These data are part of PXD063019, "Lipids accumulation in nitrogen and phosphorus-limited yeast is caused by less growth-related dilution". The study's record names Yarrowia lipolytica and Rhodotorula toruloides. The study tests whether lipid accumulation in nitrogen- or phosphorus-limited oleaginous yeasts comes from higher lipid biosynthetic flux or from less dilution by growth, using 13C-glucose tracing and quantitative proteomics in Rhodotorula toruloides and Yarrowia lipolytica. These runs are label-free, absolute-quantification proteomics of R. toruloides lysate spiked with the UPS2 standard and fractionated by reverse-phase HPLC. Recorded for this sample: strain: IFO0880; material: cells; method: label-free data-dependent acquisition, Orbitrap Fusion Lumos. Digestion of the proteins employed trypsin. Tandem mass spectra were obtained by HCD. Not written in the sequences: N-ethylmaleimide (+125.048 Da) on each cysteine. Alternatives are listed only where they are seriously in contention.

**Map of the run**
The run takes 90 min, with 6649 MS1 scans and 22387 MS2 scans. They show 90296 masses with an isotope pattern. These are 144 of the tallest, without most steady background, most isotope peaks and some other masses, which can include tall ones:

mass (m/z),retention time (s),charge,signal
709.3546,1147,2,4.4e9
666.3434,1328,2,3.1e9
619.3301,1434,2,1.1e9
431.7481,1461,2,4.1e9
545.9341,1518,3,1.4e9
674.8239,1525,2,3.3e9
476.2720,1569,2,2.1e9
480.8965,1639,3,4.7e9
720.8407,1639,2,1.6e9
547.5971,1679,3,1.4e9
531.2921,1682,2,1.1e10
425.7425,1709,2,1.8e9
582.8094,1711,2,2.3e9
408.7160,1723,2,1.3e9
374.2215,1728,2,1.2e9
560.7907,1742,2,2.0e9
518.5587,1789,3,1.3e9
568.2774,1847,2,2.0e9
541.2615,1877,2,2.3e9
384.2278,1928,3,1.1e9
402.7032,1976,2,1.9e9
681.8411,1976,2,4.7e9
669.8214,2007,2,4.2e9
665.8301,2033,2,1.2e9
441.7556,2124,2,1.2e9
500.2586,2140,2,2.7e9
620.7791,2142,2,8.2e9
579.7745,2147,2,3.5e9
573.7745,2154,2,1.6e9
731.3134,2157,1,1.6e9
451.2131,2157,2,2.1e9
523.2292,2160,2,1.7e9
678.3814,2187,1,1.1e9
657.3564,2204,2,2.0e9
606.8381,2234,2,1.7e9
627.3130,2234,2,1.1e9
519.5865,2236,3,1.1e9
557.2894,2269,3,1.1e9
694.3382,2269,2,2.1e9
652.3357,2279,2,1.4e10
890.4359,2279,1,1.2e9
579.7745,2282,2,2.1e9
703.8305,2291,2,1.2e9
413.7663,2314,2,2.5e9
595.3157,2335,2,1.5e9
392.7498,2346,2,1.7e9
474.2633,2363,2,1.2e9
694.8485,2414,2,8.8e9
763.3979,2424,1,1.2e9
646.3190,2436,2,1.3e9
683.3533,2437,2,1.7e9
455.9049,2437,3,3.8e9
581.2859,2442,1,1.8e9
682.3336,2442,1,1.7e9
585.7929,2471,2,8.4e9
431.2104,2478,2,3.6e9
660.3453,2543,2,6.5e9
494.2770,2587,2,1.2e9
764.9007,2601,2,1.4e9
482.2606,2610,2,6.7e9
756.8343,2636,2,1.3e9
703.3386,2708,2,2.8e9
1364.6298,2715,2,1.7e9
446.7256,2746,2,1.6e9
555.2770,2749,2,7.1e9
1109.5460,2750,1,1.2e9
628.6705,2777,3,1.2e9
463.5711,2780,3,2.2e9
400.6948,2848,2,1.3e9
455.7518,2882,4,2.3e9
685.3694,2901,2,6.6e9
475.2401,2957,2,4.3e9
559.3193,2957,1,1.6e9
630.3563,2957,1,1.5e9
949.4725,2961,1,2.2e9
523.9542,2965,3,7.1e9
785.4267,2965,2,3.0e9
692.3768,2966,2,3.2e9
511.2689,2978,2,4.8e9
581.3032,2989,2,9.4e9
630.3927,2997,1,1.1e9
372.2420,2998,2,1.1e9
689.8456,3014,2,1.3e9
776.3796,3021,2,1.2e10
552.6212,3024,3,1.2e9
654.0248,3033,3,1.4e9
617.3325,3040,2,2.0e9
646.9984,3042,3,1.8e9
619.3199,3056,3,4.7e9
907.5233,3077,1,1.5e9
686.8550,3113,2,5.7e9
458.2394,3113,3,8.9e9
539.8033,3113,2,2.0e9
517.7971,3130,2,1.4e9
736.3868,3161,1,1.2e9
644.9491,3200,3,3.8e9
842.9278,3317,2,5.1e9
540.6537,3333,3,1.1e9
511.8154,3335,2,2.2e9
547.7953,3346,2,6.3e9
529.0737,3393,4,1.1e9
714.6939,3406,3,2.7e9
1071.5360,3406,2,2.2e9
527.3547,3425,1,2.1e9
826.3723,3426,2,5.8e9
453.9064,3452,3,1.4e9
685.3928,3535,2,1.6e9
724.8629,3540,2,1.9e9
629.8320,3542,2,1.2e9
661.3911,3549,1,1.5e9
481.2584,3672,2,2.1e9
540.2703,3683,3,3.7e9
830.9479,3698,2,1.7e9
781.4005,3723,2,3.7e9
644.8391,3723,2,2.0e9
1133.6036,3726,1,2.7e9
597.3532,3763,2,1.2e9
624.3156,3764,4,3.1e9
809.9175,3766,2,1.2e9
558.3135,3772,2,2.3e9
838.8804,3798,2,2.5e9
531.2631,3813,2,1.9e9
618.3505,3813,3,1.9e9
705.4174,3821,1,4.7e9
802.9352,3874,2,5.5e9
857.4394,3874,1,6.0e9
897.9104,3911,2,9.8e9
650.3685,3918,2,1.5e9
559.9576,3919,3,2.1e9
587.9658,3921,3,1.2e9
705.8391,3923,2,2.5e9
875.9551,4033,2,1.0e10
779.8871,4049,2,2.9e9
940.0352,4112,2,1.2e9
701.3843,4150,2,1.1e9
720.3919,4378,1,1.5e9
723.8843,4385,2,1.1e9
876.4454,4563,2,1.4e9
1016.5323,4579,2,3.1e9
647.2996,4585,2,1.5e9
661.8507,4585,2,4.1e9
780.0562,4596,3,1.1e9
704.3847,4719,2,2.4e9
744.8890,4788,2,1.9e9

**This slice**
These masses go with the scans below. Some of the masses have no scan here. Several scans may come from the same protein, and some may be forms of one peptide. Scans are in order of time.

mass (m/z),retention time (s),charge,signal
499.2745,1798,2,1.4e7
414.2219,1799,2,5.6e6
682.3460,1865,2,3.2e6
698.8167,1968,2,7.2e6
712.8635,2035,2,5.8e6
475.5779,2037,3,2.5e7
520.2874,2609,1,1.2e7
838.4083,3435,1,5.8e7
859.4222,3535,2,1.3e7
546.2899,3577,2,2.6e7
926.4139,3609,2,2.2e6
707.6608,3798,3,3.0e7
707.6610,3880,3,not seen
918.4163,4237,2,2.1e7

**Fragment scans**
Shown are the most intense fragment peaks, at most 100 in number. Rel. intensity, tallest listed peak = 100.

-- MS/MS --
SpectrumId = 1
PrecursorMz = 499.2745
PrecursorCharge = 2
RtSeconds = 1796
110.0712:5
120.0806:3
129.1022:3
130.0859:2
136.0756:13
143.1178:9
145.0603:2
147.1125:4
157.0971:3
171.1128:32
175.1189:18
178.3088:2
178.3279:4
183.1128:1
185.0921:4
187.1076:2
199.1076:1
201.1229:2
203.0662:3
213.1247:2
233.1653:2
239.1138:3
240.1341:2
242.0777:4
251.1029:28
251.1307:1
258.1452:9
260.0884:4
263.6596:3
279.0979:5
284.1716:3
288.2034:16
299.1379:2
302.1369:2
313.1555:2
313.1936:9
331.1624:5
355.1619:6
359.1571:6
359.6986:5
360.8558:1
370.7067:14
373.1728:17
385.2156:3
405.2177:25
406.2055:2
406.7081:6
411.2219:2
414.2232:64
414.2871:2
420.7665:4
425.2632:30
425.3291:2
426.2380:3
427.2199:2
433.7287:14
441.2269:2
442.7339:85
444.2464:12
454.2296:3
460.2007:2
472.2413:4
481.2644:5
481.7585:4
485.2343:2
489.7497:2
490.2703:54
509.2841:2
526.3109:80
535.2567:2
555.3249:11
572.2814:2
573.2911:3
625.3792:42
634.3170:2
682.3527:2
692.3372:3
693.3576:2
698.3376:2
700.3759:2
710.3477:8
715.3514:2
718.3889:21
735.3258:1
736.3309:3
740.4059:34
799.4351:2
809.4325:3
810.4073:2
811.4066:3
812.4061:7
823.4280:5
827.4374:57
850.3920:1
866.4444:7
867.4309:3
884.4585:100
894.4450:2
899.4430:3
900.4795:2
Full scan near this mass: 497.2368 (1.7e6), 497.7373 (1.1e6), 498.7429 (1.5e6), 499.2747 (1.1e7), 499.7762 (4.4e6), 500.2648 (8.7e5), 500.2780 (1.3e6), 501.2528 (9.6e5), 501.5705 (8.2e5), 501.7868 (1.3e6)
Best match: LGSDVTHLR - very strong
Peak identities:
110.0712  imm(H)
143.1178  a2
145.0603  int. GS
171.1128  b2
175.1189  y1
183.1128  int. VT-H2O
201.1229  int. VT
203.0662  int. SD
239.1138  int. TH
240.1341  b3-H2O
242.0777  int. GSD-H2O
258.1452  b3
260.0884  int. GSD
263.6596  y4^2
288.2034  y2
302.1369  int. SDV
313.1936  y5^2
355.1619  b4-H2O
359.1571  int. GSDV
370.7067  y6^2
373.1728  b4
405.2177  y7-H2O^2
414.2232  y7^2
425.2632  y3
433.7287  y8-H2O^2
442.7339  y8^2
444.2464  a5
454.2296  b5-H2O
472.2413  b5
490.2703  prec-H2O^2
509.2841  y4-NH3
526.3109  y4
573.2911  b6
625.3792  y5
682.3527  a7
692.3372  b7-H2O
710.3477  b7
740.4059  y6
809.4325  y7-H2O
810.4073  y7-NH3
823.4280  b8
827.4374  y7
866.4444  y8-H2O
867.4309  y8-NH3
884.4585  y8

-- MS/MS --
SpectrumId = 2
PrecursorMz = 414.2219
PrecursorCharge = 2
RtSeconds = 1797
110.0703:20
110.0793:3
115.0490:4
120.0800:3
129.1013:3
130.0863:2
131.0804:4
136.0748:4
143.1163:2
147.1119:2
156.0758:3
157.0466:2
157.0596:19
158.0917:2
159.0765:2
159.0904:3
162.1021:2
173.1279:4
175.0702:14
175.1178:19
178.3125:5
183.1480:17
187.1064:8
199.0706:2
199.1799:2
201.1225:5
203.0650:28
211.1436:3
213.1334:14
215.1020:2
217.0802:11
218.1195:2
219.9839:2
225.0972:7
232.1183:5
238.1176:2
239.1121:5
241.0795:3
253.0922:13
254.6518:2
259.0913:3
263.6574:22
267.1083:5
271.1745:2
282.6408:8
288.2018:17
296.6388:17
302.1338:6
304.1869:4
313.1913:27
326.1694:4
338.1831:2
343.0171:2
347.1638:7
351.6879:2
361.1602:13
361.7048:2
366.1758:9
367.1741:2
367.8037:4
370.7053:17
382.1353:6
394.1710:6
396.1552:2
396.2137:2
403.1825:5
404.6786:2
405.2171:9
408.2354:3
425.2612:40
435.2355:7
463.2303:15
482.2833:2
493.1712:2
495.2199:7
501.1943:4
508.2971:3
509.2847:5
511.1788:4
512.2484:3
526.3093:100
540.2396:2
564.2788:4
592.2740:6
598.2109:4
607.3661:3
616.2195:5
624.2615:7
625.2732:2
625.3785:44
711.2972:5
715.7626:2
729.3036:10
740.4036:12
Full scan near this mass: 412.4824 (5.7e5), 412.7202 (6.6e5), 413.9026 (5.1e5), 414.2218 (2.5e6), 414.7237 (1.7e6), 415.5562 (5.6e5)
Against scan 1, the neutral mass is about 170.11 Da lighter. The two peak together, so the shorter may have broken off the longer in the ion source. Shared peaks include that scan's y2, y3, y4, y4^2, y5, y5^2, y6 and y6^2. Shifted by that mass: that scan's b4 to 203.0650 (b2 here), b5 to 302.1338 (b3 here), b6 to 403.1825 (b4 here), b7 to 540.2396 (b5 here).
Best match: SDVTHLR - very strong
Peak identities:
110.0703  imm(H)
158.0917  y1-NH3
173.1279  int. VT-CO
175.0702  a2
175.1178  y1
187.1064  int. DV-CO
201.1225  int. VT
203.0650  b2
215.1020  int. DV
239.1121  int. TH
254.6518  y4-H2O^2
263.6574  y4^2
271.1745  y2-NH3
288.2018  y2
302.1338  b3
304.1869  y5-H2O^2
313.1913  y5^2
338.1831  int. VTH
370.7053  y6^2
403.1825  b4
405.2171  prec-H2O^2
408.2354  y3-NH3
425.2612  y3
508.2971  y4-H2O
509.2847  y4-NH3
512.2484  a5
526.3093  y4
540.2396  b5
607.3661  y5-H2O
625.3785  y5
740.4036  y6

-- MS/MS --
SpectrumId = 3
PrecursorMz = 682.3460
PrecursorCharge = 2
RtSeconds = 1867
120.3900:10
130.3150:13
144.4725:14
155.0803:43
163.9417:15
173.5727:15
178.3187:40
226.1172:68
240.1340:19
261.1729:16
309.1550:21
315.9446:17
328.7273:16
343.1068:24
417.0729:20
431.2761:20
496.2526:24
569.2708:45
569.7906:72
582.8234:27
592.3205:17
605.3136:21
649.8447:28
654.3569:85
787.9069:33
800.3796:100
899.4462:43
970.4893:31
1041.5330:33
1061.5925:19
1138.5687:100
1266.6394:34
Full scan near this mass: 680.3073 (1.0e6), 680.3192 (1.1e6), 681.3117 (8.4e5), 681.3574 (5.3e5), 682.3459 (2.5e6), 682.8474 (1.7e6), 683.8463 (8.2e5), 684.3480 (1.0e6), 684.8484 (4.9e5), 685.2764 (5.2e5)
Best match: PGAPAAVGAYSSSTK - very strong
Peak identities:
155.0803  b2
226.1172  b3
240.1340  int. APA
569.7906  y12^2
605.3136  y13^2
800.3796  y8
899.4462  y9
970.4893  y10
1041.5330  y11
1138.5687  y12
1266.6394  y14

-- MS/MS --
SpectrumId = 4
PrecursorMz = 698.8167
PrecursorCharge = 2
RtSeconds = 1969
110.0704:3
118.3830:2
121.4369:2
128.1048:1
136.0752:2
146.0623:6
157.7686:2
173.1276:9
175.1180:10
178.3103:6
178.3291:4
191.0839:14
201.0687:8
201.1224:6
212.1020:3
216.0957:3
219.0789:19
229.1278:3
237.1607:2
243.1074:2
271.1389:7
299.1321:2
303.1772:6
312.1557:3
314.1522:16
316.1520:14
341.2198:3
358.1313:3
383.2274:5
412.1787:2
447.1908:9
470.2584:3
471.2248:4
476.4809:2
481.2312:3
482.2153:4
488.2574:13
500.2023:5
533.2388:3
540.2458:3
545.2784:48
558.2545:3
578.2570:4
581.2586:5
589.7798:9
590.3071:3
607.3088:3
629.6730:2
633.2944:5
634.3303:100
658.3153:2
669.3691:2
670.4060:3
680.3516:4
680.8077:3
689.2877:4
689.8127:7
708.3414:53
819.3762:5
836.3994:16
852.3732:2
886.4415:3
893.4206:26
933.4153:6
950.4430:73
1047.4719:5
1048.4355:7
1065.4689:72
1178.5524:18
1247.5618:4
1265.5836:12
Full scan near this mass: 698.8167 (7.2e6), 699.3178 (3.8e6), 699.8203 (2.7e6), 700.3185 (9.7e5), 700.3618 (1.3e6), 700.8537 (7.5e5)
Best match: MSLN(+0.98)GGQYGGQQR - very strong
Peak identities:
136.0752  imm(Y)
173.1276  int. SL-CO
175.1180  y1
191.0839  a2
201.0687  b2-H2O
201.1224  int. SL
219.0789  b2
243.1074  int. GGQ
303.1772  y2
314.1522  b3-H2O
316.1520  int. SLN(+0.98)
447.1908  b4
488.2574  y4
533.2388  y10^2
545.2784  y5
589.7798  y11^2
633.2944  y12^2
689.2877  b7
689.8127  prec-H2O^2
708.3414  y6
819.3762  y7-NH3
836.3994  y7
893.4206  y8
933.4153  y9-NH3
950.4430  y9
1048.4355  y10-NH3
1065.4689  y10
1178.5524  y11
1265.5836  y12

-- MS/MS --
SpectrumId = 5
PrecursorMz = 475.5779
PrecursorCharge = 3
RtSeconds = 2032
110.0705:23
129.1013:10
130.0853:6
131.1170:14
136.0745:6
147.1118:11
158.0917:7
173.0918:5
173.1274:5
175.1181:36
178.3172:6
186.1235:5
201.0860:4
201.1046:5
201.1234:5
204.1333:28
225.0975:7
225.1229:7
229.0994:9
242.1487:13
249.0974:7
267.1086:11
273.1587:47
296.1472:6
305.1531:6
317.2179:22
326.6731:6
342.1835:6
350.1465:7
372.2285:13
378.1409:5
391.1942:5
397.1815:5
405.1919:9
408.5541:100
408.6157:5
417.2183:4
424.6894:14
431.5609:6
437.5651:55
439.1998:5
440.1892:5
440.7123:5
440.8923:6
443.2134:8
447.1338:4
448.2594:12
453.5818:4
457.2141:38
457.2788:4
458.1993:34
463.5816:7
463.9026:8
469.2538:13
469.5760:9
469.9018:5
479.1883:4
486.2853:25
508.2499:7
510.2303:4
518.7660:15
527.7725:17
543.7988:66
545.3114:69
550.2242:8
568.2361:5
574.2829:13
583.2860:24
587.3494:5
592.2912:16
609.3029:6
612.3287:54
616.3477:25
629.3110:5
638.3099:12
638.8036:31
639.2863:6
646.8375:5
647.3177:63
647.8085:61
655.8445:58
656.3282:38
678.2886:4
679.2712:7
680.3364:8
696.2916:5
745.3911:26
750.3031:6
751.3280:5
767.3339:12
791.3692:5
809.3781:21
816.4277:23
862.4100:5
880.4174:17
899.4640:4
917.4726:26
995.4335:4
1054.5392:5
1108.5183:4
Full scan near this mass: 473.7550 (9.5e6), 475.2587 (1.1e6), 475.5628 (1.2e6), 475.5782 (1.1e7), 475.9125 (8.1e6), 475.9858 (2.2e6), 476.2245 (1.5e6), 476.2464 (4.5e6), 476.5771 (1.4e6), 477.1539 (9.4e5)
Best match: LQEHTAEAPMLGK - very strong
Peak identities:
110.0705  imm(H)
129.1013  y1-H2O
130.0853  y1-NH3
147.1118  y1
173.0918  int. TA
186.1235  y2-H2O
201.0860  int. AE
201.1046  int. PM-CO
204.1333  y2
225.1229  b2-NH3
229.0994  int. PM
242.1487  b2
249.0974  int. EH-H2O
267.1086  int. EH
273.1587  y5^2
296.1472  b5-H2O^2
305.1531  b5^2
317.2179  y3
342.1835  int. PML
405.1919  b7^2
440.7123  b8^2
448.2594  y4
469.5760  prec-H2O^3
469.9018  prec-NH3^3
508.2499  b4
518.7660  y10-H2O^2
527.7725  y10^2
545.3114  y5
583.2860  y11-H2O^2
592.2912  y11^2
609.3029  b5
616.3477  y6
647.3177  y12-H2O^2
647.8085  y12-NH3^2
656.3282  y12^2
680.3364  b6
745.3911  y7
791.3692  b7-H2O
809.3781  b7
816.4277  y8
862.4100  b8-H2O
880.4174  b8
899.4640  y9-H2O
917.4726  y9
1054.5392  y10
1108.5183  b10

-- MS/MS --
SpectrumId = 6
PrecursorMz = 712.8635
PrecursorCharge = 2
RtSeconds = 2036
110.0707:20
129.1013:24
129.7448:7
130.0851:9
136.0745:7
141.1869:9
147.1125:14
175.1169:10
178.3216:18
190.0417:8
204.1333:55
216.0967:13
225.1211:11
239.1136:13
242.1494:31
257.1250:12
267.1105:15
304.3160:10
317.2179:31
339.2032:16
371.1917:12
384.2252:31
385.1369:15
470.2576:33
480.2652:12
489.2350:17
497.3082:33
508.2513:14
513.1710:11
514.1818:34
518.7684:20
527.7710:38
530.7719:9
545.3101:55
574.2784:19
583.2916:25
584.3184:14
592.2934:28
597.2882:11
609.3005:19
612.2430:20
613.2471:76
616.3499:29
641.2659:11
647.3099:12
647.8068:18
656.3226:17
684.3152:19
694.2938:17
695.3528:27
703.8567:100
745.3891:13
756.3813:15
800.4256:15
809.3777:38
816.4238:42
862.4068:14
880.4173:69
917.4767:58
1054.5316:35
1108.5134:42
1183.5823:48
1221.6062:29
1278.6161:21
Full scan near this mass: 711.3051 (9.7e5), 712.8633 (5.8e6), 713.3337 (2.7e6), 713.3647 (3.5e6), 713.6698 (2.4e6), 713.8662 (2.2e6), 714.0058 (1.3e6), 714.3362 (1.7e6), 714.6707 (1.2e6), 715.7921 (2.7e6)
Same neutral mass as scan 5, at another charge and at about the same time. The peaks in common include that scan's y6, y7, y8, y9, y10, y10^2, y11^2 and y12^2.
Best match: LQEHTAEAPMLGK - very strong
Peak identities:
110.0707  imm(H)
129.1013  y1-H2O
130.0851  y1-NH3
147.1125  y1
204.1333  y2
225.1211  b2-NH3
239.1136  int. HT
242.1494  b2
267.1105  int. EH
317.2179  y3
371.1917  b3
489.2350  b9^2
508.2513  b4
518.7684  y10-H2O^2
527.7710  y10^2
545.3101  y5
583.2916  y11-H2O^2
592.2934  y11^2
609.3005  b5
616.3499  y6
647.3099  y12-H2O^2
647.8068  y12-NH3^2
656.3226  y12^2
703.8567  prec-H2O^2
745.3891  y7
809.3777  b7
816.4238  y8
862.4068  b8-H2O
880.4173  b8
917.4767  y9
1054.5316  y10
1108.5134  b10
1183.5823  y11
1221.6062  b11
1278.6161  b12

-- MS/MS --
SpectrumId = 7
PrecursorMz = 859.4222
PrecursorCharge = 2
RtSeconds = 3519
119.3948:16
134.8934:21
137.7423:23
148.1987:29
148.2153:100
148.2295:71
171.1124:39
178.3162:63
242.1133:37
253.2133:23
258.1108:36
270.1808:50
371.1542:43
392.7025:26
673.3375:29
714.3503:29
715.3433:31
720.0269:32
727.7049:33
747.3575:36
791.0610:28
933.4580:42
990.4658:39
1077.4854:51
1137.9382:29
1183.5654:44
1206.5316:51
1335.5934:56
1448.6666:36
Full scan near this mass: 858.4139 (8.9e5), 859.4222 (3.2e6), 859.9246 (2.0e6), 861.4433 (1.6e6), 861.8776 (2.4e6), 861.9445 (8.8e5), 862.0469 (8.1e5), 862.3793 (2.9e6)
Best match: AVVLEESGWSVEEQR - very strong
Peak identities:
171.1124  b2
270.1808  b3
747.3575  y6
933.4580  y7
990.4658  y8
1077.4854  y9
1206.5316  y10
1335.5934  y11
1448.6666  y12

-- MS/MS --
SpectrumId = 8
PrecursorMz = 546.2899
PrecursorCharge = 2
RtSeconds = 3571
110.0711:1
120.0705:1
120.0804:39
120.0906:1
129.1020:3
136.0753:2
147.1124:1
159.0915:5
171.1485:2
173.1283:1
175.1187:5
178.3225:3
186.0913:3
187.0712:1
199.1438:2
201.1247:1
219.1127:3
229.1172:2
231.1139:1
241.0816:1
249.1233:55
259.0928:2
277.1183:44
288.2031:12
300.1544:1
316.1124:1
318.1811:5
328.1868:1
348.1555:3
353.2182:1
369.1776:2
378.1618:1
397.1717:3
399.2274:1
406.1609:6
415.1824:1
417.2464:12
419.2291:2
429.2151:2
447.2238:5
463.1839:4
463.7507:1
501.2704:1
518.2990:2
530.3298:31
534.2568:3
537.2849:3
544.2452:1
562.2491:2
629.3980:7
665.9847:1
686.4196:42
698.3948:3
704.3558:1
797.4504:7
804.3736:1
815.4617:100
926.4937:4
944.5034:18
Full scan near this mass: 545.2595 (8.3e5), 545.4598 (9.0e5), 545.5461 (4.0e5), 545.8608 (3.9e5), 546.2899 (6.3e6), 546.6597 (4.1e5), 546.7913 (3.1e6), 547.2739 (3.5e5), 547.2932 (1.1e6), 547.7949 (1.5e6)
Best match: FEEGVLELR - very strong
Peak identities:
120.0804  imm(F)
175.1187  y1
187.0712  int. EG
241.0816  int. EE-H2O
249.1233  a2
259.0928  int. EE
277.1183  b2
288.2031  y2
316.1124  int. EEG
378.1618  a3
406.1609  b3
415.1824  int. EEGV
417.2464  y3
463.1839  b4
463.7507  y8-H2O^2
530.3298  y4
534.2568  a5
537.2849  prec-H2O^2
544.2452  b5-H2O
562.2491  b5
629.3980  y5
686.4196  y6
797.4504  y7-H2O
804.3736  b7
815.4617  y7
926.4937  y8-H2O
944.5034  y8

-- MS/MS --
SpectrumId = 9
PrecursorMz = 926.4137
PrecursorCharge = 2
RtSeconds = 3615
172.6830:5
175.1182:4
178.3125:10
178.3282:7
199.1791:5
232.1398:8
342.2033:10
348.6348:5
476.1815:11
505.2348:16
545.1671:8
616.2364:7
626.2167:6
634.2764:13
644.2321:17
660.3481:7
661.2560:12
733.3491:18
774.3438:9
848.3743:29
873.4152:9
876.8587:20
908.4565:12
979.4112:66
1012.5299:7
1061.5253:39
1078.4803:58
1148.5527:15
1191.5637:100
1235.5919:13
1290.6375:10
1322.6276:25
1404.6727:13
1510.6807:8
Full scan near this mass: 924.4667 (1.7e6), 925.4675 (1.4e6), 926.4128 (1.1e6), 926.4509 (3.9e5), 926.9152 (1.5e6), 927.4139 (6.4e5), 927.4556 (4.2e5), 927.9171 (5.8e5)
Best match: GQDM(+15.99)NVLVMDVEGTDGR - very strong
Peak identities:
175.1182  y1
232.1398  y2
476.1815  int. DM(+15.99)NV
505.2348  y5
545.1671  b5-NH3
634.2764  y6
644.2321  b6-NH3
661.2560  b6
733.3491  y7
774.3438  b7
848.3743  y8
873.4152  b8
979.4112  y9
1078.4803  y10
1191.5637  y11
1290.6375  y12
1404.6727  y13

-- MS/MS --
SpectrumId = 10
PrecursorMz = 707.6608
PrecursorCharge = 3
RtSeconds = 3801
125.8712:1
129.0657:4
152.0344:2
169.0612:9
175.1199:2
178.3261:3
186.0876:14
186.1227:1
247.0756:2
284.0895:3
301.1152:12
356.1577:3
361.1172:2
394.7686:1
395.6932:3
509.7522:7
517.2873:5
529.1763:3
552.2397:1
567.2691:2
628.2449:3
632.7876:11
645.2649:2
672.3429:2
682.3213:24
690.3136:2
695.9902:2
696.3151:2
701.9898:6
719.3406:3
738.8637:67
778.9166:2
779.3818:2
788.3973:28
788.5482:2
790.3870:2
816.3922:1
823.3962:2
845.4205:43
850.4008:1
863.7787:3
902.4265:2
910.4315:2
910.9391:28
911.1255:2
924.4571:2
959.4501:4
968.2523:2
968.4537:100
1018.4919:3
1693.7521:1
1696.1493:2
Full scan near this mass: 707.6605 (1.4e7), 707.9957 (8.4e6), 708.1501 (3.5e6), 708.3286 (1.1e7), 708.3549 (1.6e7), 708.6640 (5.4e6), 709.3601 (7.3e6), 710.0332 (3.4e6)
Best match: GQDMNVLVMDVEGTDGRER - very strong
Peak identities:
169.0612  b2-NH3
175.1199  y1
186.0876  b2
247.0756  int. DM
284.0895  b3-NH3
301.1152  b3
361.1172  int. DMN
395.6932  y7^2
509.7522  y9^2
517.2873  y4
529.1763  b5-NH3
567.2691  y10^2
628.2449  b6-NH3
632.7876  y11^2
645.2649  b6
682.3213  y12^2
701.9898  prec-NH3^3
738.8637  y13^2
788.3973  y14^2
790.3870  y7
845.4205  y15^2
902.4265  y16-NH3^2
910.9391  y16^2
959.4501  y17-H2O^2
968.4537  y17^2
1018.4919  y9

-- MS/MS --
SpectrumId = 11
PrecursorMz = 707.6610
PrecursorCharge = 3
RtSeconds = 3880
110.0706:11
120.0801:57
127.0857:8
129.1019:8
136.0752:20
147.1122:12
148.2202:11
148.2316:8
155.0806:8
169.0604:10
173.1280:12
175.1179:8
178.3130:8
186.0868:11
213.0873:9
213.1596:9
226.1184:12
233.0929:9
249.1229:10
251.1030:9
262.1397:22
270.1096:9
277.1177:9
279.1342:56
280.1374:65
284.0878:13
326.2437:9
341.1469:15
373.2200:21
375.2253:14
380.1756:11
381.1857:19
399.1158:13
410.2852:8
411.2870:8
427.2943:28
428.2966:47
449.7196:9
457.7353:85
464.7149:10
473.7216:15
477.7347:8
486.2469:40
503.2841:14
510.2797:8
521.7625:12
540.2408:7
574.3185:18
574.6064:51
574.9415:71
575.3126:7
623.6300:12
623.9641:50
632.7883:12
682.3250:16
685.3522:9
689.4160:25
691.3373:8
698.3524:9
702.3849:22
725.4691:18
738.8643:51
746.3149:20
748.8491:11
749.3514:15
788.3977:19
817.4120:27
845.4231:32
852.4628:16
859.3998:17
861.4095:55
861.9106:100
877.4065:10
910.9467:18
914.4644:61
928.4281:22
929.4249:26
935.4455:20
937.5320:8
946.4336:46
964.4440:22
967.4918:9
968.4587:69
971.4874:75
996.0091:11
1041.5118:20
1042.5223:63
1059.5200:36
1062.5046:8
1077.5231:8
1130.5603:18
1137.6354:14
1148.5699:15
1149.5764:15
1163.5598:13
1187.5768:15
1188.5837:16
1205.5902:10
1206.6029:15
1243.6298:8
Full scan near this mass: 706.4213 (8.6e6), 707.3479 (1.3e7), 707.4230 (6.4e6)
The same precursor as scan 10. Shared peaks include scan 10's y1, y11^2, y12^2, y13^2, y14^2, y15^2, y16^2 and y17^2.
Best match: GQDMNVLVMDVEGTDGRER - strong
Peak identities:
169.0604  b2-NH3
175.1179  y1
186.0868  b2
284.0878  b3-NH3
632.7883  y11^2
682.3250  y12^2
738.8643  y13^2
788.3977  y14^2
845.4231  y15^2
910.9467  y16^2
968.4587  y17^2
Probable second peptide in the scan: EGDDPLHISIAGPDQAQIDK (3+), giving y1 147.1122, y2 262.1397, y3 375.2253, y4 503.2841, y6 702.3849, y7 817.4120, b8 877.4065, y8 914.4644, b9 964.4440, y9 971.4874, y10 1042.5223, b10 1077.5231, b11 1148.5699, b12 1205.5902

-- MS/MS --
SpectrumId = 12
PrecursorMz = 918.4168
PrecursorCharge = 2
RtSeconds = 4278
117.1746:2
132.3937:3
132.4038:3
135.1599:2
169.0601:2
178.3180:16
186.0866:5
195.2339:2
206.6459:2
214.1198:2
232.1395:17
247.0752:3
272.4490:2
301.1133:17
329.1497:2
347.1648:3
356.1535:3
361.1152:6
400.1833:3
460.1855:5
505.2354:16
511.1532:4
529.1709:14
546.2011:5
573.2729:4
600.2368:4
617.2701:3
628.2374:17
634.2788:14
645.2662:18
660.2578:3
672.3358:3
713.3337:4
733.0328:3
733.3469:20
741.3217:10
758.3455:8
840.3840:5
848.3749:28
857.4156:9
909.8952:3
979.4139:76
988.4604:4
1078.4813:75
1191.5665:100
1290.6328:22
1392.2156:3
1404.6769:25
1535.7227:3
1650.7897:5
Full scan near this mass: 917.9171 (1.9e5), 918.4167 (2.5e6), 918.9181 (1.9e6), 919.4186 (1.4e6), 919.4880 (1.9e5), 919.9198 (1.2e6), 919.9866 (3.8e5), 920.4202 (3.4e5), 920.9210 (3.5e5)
Relative to scan 9, the neutral mass is about 15.99 Da lighter. Shared peaks include scan 9's y6, y7, y8, y9, y10, y11, y12 and y13. Shifted by that mass: scan 9's b6 to 645.2662, b7 to 758.3455, b8 to 857.4156.
Best match: GQDMNVLVMDVEGTDGR - very strong
Peak identities:
169.0601  b2-NH3
186.0866  b2
214.1198  int. NV
232.1395  y2
247.0752  int. DM
301.1133  b3
347.1648  y3
361.1152  int. DMN
460.1855  int. DMNV
505.2354  y5
529.1709  b5-NH3
546.2011  b5
617.2701  a6
628.2374  b6-NH3
634.2788  y6
645.2662  b6
733.3469  y7
741.3217  b7-NH3
758.3455  b7
840.3840  b8-NH3
848.3749  y8
857.4156  b8
909.8952  prec-NH3^2
979.4139  y9
988.4604  b9
1078.4813  y10
1191.5665  y11
1290.6328  y12
1404.6769  y13
1535.7227  y14

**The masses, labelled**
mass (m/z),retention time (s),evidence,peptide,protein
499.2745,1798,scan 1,LGSDVTHLR,BY PROTMAP: gi|472586391|gb|EMS23919.1| bud emergence protein 1 [Rhodosporidium toruloides NP11] gi|647397521|emb|CDR40593.1| RHTO0S05e05248g1_1 [Rhodosporidium toruloides] (A0A0K3CCR1)
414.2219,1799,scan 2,SDVTHLR,BY PROTMAP: gi|472586391|gb|EMS23919.1| bud emergence protein 1 [Rhodosporidium toruloides NP11] gi|647397521|emb|CDR40593.1| RHTO0S05e05248g1_1 [Rhodosporidium toruloides] (A0A0K3CCR1)
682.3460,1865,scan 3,PGAPAAVGAYSSSTK,BY PROTMAP: gi|472586391|gb|EMS23919.1| bud emergence protein 1 [Rhodosporidium toruloides NP11] gi|647397521|emb|CDR40593.1| RHTO0S05e05248g1_1 [Rhodosporidium toruloides] (A0A0K3CCR1)
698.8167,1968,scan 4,MSLN(+0.98)GGQYGGQQR,BY PROTMAP: gi|472586391|gb|EMS23919.1| bud emergence protein 1 [Rhodosporidium toruloides NP11] gi|647397521|emb|CDR40593.1| RHTO0S05e05248g1_1 [Rhodosporidium toruloides] (A0A0K3CCR1)
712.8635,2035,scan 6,LQEHTAEAPMLGK,SEY1
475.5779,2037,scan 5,LQEHTAEAPMLGK,SEY1
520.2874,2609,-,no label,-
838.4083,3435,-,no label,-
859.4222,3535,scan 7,AVVLEESGWSVEEQR,SEY1
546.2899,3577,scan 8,FEEGVLELR,SEY1
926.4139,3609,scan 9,GQDM(+15.99)NVLVMDVEGTDGR,SEY1
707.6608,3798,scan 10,GQDMNVLVMDVEGTDGRER,SEY1
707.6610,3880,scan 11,GQDMNVLVMDVEGTDGRER,SEY1
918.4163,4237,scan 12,GQDMNVLVMDVEGTDGR,SEY1

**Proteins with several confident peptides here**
- Scans 1, 2, 3 and 4: 4 peptides of BY PROTMAP: gi|472586391|gb|EMS23919.1| bud emergence protein 1 [Rhodosporidium toruloides NP11] gi|647397521|emb|CDR40593.1| RHTO0S05e05248g1_1 [Rhodosporidium toruloides] (FGENESH: predicted gene_6.327, A0A0K3CCR1). These scans cover residues 143-157, 559-571 and 647-655 of its 703 residues.
- Scans 5, 6, 7, 8, 9, 10, 11 and 12: 5 peptides of FGENESH: predicted gene_16.117 protein (SEY1, A0A0K3CRV0). These scans cover residues 141-159, 293-301, 488-502 and 619-631 of its 867 residues.